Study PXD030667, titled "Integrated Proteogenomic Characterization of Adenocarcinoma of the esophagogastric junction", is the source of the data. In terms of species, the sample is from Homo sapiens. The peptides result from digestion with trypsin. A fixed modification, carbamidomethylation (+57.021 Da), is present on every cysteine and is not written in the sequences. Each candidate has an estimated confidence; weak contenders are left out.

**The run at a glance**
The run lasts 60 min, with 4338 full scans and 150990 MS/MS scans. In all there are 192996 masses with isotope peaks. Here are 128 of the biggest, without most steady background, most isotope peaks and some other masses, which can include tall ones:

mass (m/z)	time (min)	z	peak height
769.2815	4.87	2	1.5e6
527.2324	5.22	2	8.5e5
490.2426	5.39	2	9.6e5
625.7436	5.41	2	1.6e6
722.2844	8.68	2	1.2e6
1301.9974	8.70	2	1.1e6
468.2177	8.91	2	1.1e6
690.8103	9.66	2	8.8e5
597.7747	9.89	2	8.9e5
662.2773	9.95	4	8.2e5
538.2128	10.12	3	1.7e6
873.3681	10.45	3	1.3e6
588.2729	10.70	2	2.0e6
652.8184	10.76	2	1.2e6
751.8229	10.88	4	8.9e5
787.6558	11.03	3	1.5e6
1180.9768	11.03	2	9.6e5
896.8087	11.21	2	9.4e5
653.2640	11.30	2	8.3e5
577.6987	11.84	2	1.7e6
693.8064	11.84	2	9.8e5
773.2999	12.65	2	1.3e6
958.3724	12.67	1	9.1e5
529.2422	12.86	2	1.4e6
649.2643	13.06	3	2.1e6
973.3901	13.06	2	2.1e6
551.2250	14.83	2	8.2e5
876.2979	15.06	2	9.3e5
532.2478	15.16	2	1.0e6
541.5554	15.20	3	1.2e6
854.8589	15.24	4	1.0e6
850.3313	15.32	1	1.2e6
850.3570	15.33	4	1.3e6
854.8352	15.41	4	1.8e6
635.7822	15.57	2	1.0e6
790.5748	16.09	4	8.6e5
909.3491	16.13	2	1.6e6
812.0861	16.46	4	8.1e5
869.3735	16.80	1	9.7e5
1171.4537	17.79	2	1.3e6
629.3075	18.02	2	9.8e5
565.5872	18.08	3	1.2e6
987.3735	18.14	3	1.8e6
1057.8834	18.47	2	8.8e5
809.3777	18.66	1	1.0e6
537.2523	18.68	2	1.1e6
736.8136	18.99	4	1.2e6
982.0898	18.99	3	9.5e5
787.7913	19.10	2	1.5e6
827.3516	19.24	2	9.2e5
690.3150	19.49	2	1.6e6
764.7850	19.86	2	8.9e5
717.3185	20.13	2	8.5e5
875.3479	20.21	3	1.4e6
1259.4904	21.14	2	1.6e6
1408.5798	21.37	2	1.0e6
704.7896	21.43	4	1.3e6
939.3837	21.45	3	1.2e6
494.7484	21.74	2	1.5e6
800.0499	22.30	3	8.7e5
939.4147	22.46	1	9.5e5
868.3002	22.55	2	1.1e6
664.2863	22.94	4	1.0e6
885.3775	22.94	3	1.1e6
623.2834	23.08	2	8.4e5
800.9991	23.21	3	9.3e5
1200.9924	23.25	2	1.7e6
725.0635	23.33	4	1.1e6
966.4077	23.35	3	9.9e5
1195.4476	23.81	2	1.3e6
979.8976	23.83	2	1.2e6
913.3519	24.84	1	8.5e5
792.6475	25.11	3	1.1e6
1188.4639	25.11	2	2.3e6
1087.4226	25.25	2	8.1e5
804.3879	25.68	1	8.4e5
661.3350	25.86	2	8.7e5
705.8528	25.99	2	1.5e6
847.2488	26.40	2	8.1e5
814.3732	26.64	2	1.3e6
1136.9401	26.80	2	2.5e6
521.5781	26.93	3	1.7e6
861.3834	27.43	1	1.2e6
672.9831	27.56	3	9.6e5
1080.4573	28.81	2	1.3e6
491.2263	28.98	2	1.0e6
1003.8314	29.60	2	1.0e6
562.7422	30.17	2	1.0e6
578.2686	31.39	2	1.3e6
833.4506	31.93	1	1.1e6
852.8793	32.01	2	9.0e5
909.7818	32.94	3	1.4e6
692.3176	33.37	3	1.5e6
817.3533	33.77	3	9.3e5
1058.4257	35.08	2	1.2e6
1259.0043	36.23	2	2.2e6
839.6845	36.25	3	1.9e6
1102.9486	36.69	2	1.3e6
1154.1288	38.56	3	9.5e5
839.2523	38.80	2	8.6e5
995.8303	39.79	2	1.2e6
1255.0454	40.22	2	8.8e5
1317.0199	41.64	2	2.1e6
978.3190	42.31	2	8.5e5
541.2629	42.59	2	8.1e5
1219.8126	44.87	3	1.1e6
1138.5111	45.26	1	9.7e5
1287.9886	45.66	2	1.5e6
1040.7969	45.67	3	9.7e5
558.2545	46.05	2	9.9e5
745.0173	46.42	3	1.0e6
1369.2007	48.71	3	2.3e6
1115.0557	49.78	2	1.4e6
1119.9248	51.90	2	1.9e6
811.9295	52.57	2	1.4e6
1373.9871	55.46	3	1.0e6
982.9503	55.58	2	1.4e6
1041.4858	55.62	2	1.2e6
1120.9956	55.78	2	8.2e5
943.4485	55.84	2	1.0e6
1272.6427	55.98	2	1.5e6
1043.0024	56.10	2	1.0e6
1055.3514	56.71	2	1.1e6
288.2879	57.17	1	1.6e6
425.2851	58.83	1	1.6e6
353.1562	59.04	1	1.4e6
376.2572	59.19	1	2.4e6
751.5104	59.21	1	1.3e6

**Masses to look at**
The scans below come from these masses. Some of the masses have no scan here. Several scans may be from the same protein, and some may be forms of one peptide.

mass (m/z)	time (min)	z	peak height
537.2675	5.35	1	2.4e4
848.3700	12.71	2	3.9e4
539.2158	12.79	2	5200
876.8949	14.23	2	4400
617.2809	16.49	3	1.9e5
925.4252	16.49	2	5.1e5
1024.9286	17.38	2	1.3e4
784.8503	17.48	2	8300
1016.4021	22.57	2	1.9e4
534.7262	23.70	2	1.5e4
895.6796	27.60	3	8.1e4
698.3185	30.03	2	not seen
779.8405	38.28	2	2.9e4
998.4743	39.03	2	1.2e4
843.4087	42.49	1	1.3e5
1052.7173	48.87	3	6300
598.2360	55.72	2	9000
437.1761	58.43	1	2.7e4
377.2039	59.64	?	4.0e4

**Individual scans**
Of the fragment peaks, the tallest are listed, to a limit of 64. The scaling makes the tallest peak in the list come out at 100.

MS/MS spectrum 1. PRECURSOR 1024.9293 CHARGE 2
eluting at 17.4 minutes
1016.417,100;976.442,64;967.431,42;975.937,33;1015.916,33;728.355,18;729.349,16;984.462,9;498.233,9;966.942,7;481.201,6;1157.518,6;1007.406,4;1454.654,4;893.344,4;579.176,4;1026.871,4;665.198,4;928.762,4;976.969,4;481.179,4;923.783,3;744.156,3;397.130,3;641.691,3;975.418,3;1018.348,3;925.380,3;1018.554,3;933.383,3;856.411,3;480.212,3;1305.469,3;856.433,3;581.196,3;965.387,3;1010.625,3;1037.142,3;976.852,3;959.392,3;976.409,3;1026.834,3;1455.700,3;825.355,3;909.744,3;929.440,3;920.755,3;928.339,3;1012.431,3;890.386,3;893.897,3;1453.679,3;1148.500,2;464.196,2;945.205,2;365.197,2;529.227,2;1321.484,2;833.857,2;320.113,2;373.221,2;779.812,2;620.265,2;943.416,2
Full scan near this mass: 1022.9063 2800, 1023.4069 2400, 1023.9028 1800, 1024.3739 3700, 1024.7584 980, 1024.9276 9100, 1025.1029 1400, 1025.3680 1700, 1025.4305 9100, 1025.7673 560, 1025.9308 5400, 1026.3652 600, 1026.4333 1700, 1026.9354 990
Peptide call: QGS[Phospho]KDPAEGDGAQPEETPR - fairly high
Source protein: Neutral alpha-glucosidase AB (GANAB, Q14697)
Ions assigned: 373.221 y3 | 728.355 y6 | 856.411 y7 | 984.462 y9 | 1453.679 y14 | 481.179 b4 | 893.344 b8 | 1321.484 b13 | 967.431 y9-NH3 | 498.233 b5-H3PO4 | 579.176 b5-NH3 | 975.937 precursor-H3PO4²⁺ | 1015.916 precursor-H2O²⁺ | 1016.417 precursor-NH3²⁺ | 976.442 precursor-H3PO4²⁺ M+1

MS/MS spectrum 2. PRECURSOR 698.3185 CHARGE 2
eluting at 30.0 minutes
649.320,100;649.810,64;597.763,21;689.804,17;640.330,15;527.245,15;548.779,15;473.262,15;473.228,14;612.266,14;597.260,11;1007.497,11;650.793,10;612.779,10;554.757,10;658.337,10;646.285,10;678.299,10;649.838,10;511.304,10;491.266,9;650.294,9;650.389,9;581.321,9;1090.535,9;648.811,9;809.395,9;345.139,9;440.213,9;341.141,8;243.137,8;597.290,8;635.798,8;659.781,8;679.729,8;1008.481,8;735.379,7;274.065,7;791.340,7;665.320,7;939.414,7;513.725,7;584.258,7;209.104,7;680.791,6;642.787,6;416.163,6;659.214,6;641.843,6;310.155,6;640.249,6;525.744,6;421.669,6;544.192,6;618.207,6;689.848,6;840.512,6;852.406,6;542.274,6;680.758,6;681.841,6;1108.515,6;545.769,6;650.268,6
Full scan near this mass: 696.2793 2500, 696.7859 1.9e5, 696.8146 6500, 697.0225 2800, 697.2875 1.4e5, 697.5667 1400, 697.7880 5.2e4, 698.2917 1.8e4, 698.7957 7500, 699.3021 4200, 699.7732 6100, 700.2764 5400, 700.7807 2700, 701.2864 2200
Peptide call: TADGLFHT[Phospho]PTQK - fairly high
Source protein: E3 ubiquitin-protein ligase pellino homolog 2 (PELI2, Q9HAT8)
Ions assigned: 473.262 y4 | 791.340 y6 | 1108.515 y9 | 554.757 y9²⁺ | 612.266 y10²⁺ | 345.139 b4 | 440.213 b5-H2O | 649.320 precursor-H3PO4²⁺ | 689.804 precursor-NH3²⁺

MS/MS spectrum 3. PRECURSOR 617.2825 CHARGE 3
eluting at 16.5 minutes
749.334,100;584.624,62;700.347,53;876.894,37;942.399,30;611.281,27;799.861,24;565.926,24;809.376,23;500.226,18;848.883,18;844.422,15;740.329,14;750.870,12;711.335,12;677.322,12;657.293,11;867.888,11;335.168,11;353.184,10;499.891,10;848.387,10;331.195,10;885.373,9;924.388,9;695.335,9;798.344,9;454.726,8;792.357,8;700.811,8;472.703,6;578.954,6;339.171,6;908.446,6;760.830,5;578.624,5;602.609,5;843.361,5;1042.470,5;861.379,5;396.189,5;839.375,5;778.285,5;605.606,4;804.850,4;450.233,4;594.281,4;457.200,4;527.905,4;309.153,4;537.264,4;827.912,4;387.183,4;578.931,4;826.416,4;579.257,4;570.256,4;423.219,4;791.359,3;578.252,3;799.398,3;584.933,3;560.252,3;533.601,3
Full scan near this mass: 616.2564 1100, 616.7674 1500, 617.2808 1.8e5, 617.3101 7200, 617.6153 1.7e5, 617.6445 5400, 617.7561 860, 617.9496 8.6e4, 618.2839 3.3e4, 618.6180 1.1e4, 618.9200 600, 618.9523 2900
Peptide call: PGPTPSGTNVGSSGRS[Phospho]PSK - fairly high or PGPTPSGTNVGSS[Phospho]GRSPSK - very low
The doubt is over which residue is modified.
Source protein: Protein transport protein Sec61 subunit beta (SEC61B, P60468)
Ions assigned, taking the likeliest candidate: 331.195 y3 | 798.344 y7 | 885.373 y8 | 942.399 y9 | 578.252 y11²⁺ | 657.293 y13²⁺ | 700.811 y14²⁺ | 749.334 y15²⁺ | 799.861 y16²⁺ | 848.387 y17²⁺ | 565.926 y17³⁺ | 876.894 y18²⁺ | 584.933 y18³⁺ | 353.184 b4 | 450.233 b5 | 537.264 b6 | 594.281 b7 | 695.335 b8 | 809.376 b9 | 908.446 b10 | 844.422 y9-H3PO4 | 924.388 y9-H2O | 700.347 y15-H3PO4²⁺ | 740.329 y15-H2O²⁺ | 750.870 y16-H3PO4²⁺ | 799.398 y17-H3PO4²⁺ | 839.375 y17-H2O²⁺ | 827.912 y18-H3PO4²⁺ | 867.888 y18-H2O²⁺ | 335.168 b4-H2O | 677.322 b8-H2O | 791.359 b9-H2O | 792.357 b9-NH3 | 711.335 b16-H3PO4²⁺ | 843.361 b18-H2O²⁺ | 584.624 precursor-H3PO4³⁺ | 611.281 precursor-H2O³⁺ | 457.200 internal-PSGTN | 848.883 y17²⁺ M+1

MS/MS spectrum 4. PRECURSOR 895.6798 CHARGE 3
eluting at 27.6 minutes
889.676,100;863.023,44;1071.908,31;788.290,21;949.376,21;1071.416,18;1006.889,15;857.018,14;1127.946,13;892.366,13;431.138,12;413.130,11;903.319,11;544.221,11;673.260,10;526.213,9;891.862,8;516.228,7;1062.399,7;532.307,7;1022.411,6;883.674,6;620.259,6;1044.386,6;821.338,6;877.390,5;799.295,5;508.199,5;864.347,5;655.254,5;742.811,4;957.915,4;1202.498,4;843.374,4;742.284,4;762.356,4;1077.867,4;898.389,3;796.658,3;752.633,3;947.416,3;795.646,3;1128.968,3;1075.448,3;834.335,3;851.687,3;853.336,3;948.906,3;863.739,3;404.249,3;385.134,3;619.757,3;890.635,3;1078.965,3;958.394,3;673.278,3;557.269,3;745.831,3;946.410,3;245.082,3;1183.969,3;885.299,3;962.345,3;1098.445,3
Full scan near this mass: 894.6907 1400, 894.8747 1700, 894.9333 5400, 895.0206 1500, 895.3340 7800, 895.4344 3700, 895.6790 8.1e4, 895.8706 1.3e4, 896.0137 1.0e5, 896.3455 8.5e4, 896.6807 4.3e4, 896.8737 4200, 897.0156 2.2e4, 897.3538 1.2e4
Peptide call: no peptide assigned

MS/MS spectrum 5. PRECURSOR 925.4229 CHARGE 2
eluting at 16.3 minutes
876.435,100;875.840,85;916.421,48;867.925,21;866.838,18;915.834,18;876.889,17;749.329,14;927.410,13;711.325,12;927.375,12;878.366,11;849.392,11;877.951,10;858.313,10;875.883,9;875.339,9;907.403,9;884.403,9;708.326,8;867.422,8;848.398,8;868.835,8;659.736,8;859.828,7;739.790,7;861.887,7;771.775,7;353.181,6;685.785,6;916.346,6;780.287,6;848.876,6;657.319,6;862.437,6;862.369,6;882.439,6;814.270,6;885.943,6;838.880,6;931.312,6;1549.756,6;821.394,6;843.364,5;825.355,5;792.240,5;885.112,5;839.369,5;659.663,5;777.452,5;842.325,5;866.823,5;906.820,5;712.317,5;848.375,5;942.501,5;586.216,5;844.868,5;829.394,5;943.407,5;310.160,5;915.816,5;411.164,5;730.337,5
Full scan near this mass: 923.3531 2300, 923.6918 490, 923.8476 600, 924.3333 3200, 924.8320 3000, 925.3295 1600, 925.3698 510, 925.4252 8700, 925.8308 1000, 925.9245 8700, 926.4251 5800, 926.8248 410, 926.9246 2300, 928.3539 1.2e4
Peptide call: PGPTPS[Phospho]GTNVGSSGRSPSK - very low or PGPTPSGT[Phospho]NVGSSGRSPSK - very low or PGPTPSGTNVGSSGRS[Phospho]PSK - very low or PGPTPSGTNVGSSGRSPS[Phospho]K - very low
The doubt is over which residue is modified.
Source protein: Protein transport protein Sec61 subunit beta (SEC61B, P60468), if the peptide is right
Ions assigned, taking the likeliest candidate: 862.437 y9 | 749.329 y15²⁺ | 848.398 y17²⁺ | 876.889 y18²⁺ | 353.181 b4 | 839.369 y17-H2O²⁺ | 843.364 b18-H2O²⁺ | 876.435 precursor-H3PO4²⁺ | 916.421 precursor-H2O²⁺

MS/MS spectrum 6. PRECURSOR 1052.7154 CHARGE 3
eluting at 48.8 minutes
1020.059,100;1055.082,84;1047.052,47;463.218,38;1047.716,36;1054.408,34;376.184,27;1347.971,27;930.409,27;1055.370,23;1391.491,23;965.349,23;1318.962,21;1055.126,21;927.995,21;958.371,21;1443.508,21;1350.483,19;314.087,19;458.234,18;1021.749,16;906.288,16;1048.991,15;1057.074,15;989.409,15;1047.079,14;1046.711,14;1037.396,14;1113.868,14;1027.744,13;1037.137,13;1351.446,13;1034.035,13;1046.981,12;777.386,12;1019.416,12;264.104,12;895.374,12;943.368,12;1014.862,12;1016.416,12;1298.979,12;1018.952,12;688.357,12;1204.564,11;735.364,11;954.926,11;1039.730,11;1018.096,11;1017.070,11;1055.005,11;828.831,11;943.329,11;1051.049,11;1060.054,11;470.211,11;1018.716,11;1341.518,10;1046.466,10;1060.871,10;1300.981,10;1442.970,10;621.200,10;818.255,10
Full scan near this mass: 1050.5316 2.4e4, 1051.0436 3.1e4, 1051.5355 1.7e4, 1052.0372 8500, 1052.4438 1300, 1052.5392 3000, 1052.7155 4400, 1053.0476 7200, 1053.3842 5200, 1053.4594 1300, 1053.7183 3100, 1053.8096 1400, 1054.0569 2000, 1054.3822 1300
Peptide call: DFLSGPDYDHVTGS[Phospho]DS[Phospho]EDEDEEVGEPR - very low or DFLSGPDYDHVT[Phospho]GSDS[Phospho]EDEDEEVGEPR - very low or DFLSGPDYDHVT[Phospho]GS[Phospho]DSEDEDEEVGEPR - very low
The doubt is over which residue is modified.
Source protein: Rho GTPase-activating protein SYDE1 (SYDE1, Q6ZW31), if the peptide is right
Ions assigned, taking the likeliest candidate: 458.234 y4 | 930.409 y8 | 1318.962 y22²⁺ | 965.349 y25³⁺ | 376.184 b3 | 463.218 b4 | 895.374 b8 | 1113.868 b19²⁺ | 1442.970 b25²⁺ | 1300.981 b23-H3PO4²⁺ | 1020.059 precursor-H3PO4³⁺ | 1046.711 precursor-H2O³⁺ | 1047.052 precursor-NH3³⁺

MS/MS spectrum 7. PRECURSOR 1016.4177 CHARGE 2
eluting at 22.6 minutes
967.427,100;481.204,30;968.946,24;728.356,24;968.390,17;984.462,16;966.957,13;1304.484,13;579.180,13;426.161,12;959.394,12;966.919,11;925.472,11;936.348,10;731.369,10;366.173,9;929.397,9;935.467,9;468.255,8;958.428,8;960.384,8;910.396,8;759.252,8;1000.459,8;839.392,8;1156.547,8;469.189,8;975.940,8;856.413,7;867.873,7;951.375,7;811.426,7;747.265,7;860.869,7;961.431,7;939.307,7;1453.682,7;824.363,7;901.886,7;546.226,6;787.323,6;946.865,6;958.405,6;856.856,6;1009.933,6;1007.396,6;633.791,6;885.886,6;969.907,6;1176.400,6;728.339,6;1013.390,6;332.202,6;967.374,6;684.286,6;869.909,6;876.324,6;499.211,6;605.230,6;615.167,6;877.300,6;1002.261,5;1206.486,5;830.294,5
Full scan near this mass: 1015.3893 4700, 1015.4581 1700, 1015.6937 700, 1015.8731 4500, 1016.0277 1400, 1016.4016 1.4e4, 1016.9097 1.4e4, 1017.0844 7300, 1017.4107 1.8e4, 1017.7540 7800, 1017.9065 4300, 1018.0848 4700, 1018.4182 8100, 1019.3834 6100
Relative to scan 1, this peptide measures about 17.02 Da lighter. Recurring here: scan 1's y6, y7, y9 and y14. Shifted by that mass: scan 1's b8 to 876.324, b13 to 1304.484.
Peptide call: [Gln->pyro-Glu]-QGS[Phospho]KDPAEGDGAQPEETPR - fairly high
Source protein: Neutral alpha-glucosidase AB (GANAB, Q14697)
Ions assigned: 728.356 y6 | 856.413 y7 | 984.462 y9 | 1453.682 y14 | 579.180 b5 | 747.265 b7 | 876.324 b8 | 1176.400 b12 | 1304.484 b13 | 839.392 y7-NH3 | 366.173 b4-H3PO4 | 481.204 b5-H3PO4 | 1206.486 b13-H3PO4 | 967.427 precursor-H3PO4²⁺ | 1007.396 precursor-H2O²⁺

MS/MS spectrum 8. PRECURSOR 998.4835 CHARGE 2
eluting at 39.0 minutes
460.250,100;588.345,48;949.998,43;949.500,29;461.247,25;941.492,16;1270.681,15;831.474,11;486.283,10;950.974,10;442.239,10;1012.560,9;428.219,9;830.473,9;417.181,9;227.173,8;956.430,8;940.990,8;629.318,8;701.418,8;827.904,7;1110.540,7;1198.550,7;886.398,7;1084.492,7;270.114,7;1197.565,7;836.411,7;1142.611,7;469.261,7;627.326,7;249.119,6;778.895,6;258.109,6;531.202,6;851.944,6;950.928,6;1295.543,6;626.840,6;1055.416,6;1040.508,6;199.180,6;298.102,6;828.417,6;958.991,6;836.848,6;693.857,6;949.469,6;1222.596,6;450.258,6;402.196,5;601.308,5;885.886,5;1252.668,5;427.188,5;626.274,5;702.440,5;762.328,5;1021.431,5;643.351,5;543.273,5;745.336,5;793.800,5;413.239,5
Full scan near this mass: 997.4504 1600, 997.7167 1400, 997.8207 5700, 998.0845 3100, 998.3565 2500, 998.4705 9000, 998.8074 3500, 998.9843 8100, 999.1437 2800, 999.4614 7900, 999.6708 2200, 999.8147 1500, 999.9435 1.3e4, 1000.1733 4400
Peptide call: ILDATDQES[Phospho]LELKPTSR - fairly high
Source protein: Dyslexia-associated protein KIAA0319-like protein (KIAA0319L, Q8IZA0)
Ions assigned: 460.250 y4 | 588.345 y5 | 701.418 y6 | 830.473 y7 | 1110.540 y9 | 827.904 y14²⁺ | 227.173 b2 | 413.239 b4 | 629.318 b6 | 886.398 b8 | 1295.543 b11 | 442.239 y4-H2O | 1012.560 y9-H3PO4 | 778.895 y14-H3PO4²⁺ | 836.411 y15-H3PO4²⁺ | 1197.565 b11-H3PO4 | 199.180 a2 | 949.500 precursor-H3PO4²⁺ | 258.109 internal-QE | 949.998 precursor-H3PO4²⁺ M+1

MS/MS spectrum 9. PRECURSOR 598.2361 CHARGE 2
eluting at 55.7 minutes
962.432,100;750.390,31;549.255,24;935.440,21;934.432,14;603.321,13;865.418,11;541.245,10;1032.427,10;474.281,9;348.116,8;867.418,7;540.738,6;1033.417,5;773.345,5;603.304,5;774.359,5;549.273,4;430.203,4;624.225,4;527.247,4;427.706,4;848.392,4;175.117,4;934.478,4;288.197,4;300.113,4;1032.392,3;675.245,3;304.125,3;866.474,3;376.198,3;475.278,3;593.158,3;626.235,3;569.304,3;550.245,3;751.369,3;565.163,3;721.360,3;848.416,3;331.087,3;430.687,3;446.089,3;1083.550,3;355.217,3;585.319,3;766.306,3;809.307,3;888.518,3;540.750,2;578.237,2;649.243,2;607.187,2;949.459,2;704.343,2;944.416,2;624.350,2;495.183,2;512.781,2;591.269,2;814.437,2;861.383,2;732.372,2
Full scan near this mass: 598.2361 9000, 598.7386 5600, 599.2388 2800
Peptide call: YS[Phospho]DFEWLR - high
Source protein: Sorting nexin-3 (SNX3, O60493)
Ions assigned: 175.117 y1 | 288.197 y2 | 474.281 y3 | 603.321 y4 | 750.390 y5 | 865.418 y6 | 1032.427 y7 | 446.089 b3 | 593.158 b4 | 585.319 y4-H2O | 732.372 y5-H2O | 848.392 y6-NH3 | 934.432 y7-H3PO4 | 348.116 b3-H3PO4 | 495.183 b4-H3PO4 | 624.225 b5-H3PO4 | 565.163 a4 | 549.255 precursor-H3PO4²⁺

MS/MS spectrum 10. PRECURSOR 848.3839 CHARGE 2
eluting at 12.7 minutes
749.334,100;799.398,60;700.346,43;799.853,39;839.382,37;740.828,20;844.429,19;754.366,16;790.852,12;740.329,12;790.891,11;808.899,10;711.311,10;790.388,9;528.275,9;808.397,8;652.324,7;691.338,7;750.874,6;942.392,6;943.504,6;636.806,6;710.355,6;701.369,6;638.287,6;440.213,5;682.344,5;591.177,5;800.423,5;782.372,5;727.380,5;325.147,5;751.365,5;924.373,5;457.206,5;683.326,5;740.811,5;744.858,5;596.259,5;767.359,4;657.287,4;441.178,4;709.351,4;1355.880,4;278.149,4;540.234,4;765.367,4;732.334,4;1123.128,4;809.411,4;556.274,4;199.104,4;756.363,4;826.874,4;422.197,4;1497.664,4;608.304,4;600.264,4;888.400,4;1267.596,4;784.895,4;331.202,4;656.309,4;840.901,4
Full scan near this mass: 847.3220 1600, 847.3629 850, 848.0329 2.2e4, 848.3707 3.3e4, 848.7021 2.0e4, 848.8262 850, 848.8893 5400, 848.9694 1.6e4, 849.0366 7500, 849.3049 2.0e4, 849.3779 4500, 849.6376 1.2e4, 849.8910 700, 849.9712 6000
Peptide call: PTPSGTNVGSSGRSPS[Phospho]K - low or PTPSGTNVGSSGRS[Phospho]PSK - very low
The doubt is over which residue is modified.
Source protein: Protein transport protein Sec61 subunit beta (SEC61B, P60468)
Ions assigned, taking the likeliest candidate: 711.311 y6 | 942.392 y9 | 657.287 y13²⁺ | 1497.664 y15 | 749.334 y15²⁺ | 799.853 y16²⁺ | 199.104 b2 | 440.213 b5 | 754.366 b8 | 844.429 y9-H3PO4 | 924.373 y9-H2O | 943.504 y10-H3PO4 | 608.304 y13-H3PO4²⁺ | 700.346 y15-H3PO4²⁺ | 740.329 y15-H2O²⁺ | 740.828 y15-NH3²⁺ | 750.874 y16-H3PO4²⁺ | 790.852 y16-H2O²⁺ | 278.149 b3-H2O | 422.197 b5-H2O | 1267.596 b14-H2O | 683.326 b15-NH3²⁺ | 799.398 precursor-H3PO4²⁺ | 839.382 precursor-H2O²⁺

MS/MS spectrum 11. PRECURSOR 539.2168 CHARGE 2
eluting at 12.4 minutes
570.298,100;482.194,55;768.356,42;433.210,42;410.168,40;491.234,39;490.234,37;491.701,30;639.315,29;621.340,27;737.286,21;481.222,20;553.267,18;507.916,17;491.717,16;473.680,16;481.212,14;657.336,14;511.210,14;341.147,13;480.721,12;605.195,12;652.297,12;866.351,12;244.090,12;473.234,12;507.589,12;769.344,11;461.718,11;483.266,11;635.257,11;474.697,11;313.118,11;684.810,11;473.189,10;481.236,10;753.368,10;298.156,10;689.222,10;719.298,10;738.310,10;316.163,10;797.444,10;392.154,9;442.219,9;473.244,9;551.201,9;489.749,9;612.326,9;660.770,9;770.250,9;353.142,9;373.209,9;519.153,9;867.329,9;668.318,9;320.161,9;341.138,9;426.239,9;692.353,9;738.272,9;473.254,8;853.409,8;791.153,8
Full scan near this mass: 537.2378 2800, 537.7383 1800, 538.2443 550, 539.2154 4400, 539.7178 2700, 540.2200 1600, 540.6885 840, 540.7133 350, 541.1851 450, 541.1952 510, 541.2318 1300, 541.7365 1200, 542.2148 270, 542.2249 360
Peptide call: GGPES[Phospho]PPSNR - high
Source protein: Rho GTPase-activating protein SYDE1 (SYDE1, Q6ZW31)
Ions assigned: 473.244 y4 | 570.298 y5 | 737.286 y6 | 866.351 y7 | 482.194 y8²⁺ | 341.147 b4 | 605.195 b6 | 553.267 y5-NH3 | 639.315 y6-H3PO4 | 719.298 y6-H2O | 320.161 y6-H3PO4²⁺ | 768.356 y7-H3PO4 | 433.210 y8-H3PO4²⁺ | 473.189 y8-H2O²⁺ | 473.680 y8-NH3²⁺ | 461.718 y9-H3PO4²⁺ | 410.168 b5-H3PO4 | 490.234 precursor-H3PO4²⁺

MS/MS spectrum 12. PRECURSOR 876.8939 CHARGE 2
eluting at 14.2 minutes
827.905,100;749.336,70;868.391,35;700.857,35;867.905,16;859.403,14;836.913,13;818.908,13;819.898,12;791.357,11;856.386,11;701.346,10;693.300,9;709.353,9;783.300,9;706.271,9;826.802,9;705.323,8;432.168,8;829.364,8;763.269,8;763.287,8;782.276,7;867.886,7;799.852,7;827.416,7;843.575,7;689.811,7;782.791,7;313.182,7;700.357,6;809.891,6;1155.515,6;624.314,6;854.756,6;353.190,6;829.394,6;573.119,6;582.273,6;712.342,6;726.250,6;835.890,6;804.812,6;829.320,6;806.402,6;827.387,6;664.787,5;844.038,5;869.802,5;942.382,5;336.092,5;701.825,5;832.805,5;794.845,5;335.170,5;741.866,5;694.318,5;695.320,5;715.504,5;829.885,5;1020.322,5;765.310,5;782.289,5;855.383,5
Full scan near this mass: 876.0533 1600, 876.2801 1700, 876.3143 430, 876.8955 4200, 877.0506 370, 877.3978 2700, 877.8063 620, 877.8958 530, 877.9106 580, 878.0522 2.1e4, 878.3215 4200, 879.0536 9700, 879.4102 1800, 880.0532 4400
Peptide call: GPTPSGTNVGSSGRS[Phospho]PSK - very low or GPTPSGTNVGSSGRSPS[Phospho]K - very low or GPTPSGTNVGSS[Phospho]GRSPSK - very low or GPTPSGTNVGS[Phospho]SGRSPSK - very low
The doubt is over which residue is modified.
Source protein: Protein transport protein Sec61 subunit beta (SEC61B, P60468), if the peptide is right
Ions assigned, taking the likeliest candidate: 1155.515 y11 | 749.336 y15²⁺ | 799.852 y16²⁺ | 313.182 y3-H2O | 693.300 y6-H2O | 700.357 y15-H3PO4²⁺ | 791.357 y16-NH3²⁺ | 335.170 b4-H2O | 694.318 b8-H2O | 794.845 b17-H2O²⁺ | 827.905 precursor-H3PO4²⁺ | 867.886 precursor-H2O²⁺ | 868.391 precursor-NH3²⁺

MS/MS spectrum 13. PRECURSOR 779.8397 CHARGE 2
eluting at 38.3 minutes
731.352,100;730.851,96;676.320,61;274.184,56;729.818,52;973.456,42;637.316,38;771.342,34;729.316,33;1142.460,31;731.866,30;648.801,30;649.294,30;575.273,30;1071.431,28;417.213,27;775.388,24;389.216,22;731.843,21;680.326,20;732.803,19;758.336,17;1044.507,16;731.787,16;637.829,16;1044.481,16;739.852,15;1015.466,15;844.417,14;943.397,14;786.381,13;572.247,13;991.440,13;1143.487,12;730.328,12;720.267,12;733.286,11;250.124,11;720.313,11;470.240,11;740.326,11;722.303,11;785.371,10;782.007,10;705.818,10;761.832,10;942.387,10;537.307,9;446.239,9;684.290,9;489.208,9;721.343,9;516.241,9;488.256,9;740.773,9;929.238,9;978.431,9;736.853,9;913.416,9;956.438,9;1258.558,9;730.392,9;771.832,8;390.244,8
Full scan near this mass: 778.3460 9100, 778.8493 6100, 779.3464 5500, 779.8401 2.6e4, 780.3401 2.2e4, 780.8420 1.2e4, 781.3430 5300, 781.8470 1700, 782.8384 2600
Peptide call: TPAFAES[Phospho]VTEGDVR - high
Source protein: Dihydrolipoyllysine-residue succinyltransferase component of 2-oxoglutarate dehydrogenase complex, mitochondrial (DLST, P36957)
Ions assigned: 274.184 y2 | 389.216 y3 | 446.239 y4 | 575.273 y5 | 676.320 y6 | 775.388 y7 | 942.387 y8 | 1071.431 y9 | 1142.460 y10 | 729.316 y13²⁺ | 417.213 b4 | 488.256 b5 | 844.417 y8-H3PO4 | 973.456 y9-H3PO4 | 1044.507 y10-H3PO4 | 680.326 y13-H3PO4²⁺ | 720.313 y13-H2O²⁺ | 470.240 b5-H2O | 785.371 b8-H3PO4 | 1015.466 b10-H3PO4 | 730.851 precursor-H3PO4²⁺ | 771.342 precursor-NH3²⁺ | 516.241 internal-PAFAE | 729.818 y13²⁺ M+1 | 731.352 precursor-H3PO4²⁺ M+1

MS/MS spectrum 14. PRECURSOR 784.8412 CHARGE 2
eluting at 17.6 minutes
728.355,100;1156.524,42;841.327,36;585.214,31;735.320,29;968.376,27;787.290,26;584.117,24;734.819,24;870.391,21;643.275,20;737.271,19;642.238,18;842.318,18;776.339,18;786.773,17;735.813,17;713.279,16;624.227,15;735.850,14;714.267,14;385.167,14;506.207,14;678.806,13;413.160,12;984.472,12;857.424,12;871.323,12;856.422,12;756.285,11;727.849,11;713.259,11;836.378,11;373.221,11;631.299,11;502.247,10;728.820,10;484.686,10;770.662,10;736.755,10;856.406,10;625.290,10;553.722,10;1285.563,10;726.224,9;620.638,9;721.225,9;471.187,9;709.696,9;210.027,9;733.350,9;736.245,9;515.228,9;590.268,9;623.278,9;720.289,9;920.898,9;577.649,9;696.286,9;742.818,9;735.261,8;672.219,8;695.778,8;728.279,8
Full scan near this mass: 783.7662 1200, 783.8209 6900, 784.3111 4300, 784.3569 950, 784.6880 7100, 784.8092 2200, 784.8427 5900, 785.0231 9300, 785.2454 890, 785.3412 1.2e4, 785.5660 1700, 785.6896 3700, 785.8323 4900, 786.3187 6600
Against scan 1, this peptide measures about 480.18 Da lighter. Recurring here: that scan's y3, y6, y7 and y9. Moved by the same mass: that scan's b8 to 413.160 (b4 here), b13 to 841.327 (b9 here).
Peptide call: DPAEGDGAQPEETPR - high
Source protein: Neutral alpha-glucosidase AB (GANAB, Q14697)
Ions assigned: 373.221 y3 | 631.299 y5 | 728.355 y6 | 856.422 y7 | 984.472 y9 | 1156.524 y11 | 1285.563 y12 | 643.275 y12²⁺ | 678.806 y13²⁺ | 413.160 b4 | 585.214 b6 | 642.238 b7 | 713.279 b8 | 841.327 b9 | 624.227 b7-H2O | 776.339 precursor-NH3²⁺ | 857.424 y7 M+1

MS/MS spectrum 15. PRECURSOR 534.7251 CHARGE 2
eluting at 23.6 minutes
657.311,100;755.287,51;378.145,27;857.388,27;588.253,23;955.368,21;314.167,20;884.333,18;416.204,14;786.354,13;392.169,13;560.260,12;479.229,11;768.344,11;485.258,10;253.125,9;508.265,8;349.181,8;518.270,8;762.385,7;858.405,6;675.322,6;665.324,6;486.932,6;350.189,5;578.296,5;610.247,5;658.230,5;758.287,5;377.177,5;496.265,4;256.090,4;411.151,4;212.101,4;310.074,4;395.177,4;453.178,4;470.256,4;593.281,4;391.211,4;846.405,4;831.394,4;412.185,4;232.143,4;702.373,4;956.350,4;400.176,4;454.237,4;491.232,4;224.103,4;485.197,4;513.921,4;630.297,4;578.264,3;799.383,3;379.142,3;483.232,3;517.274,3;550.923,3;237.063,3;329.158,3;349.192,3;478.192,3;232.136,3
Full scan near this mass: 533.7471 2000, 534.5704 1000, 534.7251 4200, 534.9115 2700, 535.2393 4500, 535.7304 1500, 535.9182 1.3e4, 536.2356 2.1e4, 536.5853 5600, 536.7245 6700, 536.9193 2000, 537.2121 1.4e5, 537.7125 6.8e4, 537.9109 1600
Peptide call: IAEPS[Phospho]VCGR - high
Source protein: DNA replication licensing factor MCM4 (MCM4, P33991)
Ions assigned: 232.143 y2 | 392.169 y3 | 491.232 y4 | 658.230 y5 | 755.287 y6 | 378.145 y6²⁺ | 884.333 y7 | 955.368 y8 | 478.192 y8²⁺ | 314.167 b3 | 560.260 y5-H3PO4 | 657.311 y6-H3PO4 | 329.158 y6-H3PO4²⁺ | 786.354 y7-H3PO4 | 857.388 y8-H3PO4

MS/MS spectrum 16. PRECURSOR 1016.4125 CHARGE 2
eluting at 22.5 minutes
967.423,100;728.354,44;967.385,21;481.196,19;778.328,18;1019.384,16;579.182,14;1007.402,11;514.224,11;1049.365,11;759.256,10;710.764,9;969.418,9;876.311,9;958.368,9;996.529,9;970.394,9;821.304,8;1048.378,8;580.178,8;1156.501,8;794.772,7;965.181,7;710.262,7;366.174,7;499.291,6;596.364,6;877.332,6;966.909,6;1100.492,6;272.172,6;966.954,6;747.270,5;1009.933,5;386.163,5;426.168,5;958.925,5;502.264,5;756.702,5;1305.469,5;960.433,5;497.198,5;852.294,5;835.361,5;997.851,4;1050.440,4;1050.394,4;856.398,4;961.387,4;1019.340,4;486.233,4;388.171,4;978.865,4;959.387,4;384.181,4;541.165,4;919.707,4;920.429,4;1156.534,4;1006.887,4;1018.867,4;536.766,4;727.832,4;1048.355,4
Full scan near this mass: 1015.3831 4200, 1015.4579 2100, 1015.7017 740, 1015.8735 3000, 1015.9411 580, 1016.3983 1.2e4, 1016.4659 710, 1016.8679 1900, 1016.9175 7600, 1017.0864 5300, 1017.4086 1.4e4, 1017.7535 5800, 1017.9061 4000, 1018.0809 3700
The same precursor as scan 7 and at about the same time. The peaks in common include that scan's b5, b7, b8 and y6.
Peptide call: [Gln->pyro-Glu]-QGS[Phospho]KDPAEGDGAQPEETPR - high
Source protein: Neutral alpha-glucosidase AB (GANAB, Q14697)
Ions assigned: 272.172 y2 | 502.264 y4 | 728.354 y6 | 1156.534 y11 | 579.182 b5 | 747.270 b7 | 876.311 b8 | 1048.355 b10 | 366.174 b4-H3PO4 | 481.196 b5-H3PO4 | 778.328 b8-H3PO4 | 835.361 b9-H3PO4 | 821.304 b16-H2O²⁺ | 967.423 precursor-H3PO4²⁺ | 1007.402 precursor-H2O²⁺

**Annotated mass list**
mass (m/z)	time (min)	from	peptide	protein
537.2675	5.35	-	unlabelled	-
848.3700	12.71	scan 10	PTPSGTNVGSSGRSPS[Phospho]K (site uncertain)	SEC61B
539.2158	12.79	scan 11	GGPES[Phospho]PPSNR	SYDE1
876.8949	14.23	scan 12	GPTPSGTNVGSSGRS[Phospho]PSK (only a guess)	SEC61B, if the peptide is right
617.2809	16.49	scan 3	PGPTPSGTNVGSSGRS[Phospho]PSK (site uncertain)	SEC61B
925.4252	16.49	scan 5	PGPTPS[Phospho]GTNVGSSGRSPSK (only a guess)	SEC61B, if the peptide is right
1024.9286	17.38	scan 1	QGS[Phospho]KDPAEGDGAQPEETPR	GANAB
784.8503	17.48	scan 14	DPAEGDGAQPEETPR	GANAB
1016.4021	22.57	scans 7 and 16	[Gln->pyro-Glu]-QGS[Phospho]KDPAEGDGAQPEETPR	GANAB
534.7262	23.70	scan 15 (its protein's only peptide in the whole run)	IAEPS[Phospho]VCGR	MCM4 (rests on one peptide)
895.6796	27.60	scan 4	unlabelled	-
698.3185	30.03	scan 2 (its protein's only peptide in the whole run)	TADGLFHT[Phospho]PTQK	PELI2 (rests on one peptide)
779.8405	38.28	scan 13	TPAFAES[Phospho]VTEGDVR	DLST
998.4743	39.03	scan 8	ILDATDQES[Phospho]LELKPTSR	KIAA0319L
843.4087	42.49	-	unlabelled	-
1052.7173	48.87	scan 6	DFLSGPDYDHVTGS[Phospho]DS[Phospho]EDEDEEVGEPR (only a guess)	SYDE1, if the peptide is right
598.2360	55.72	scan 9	YS[Phospho]DFEWLR	SNX3
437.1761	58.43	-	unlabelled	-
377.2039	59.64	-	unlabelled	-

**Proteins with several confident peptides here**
- Scans 1, 7, 14 and 16: 2 peptides of Neutral alpha-glucosidase AB (GANAB, Q14697). These scans cover residues 188-206 of its 944 residues.
- Scans 3 and 10: 2 peptides of Protein transport protein Sec61 subunit beta (SEC61B, P60468). These scans cover residues 2-20 of its 96 residues. Scans 5 and 12 may belong here too.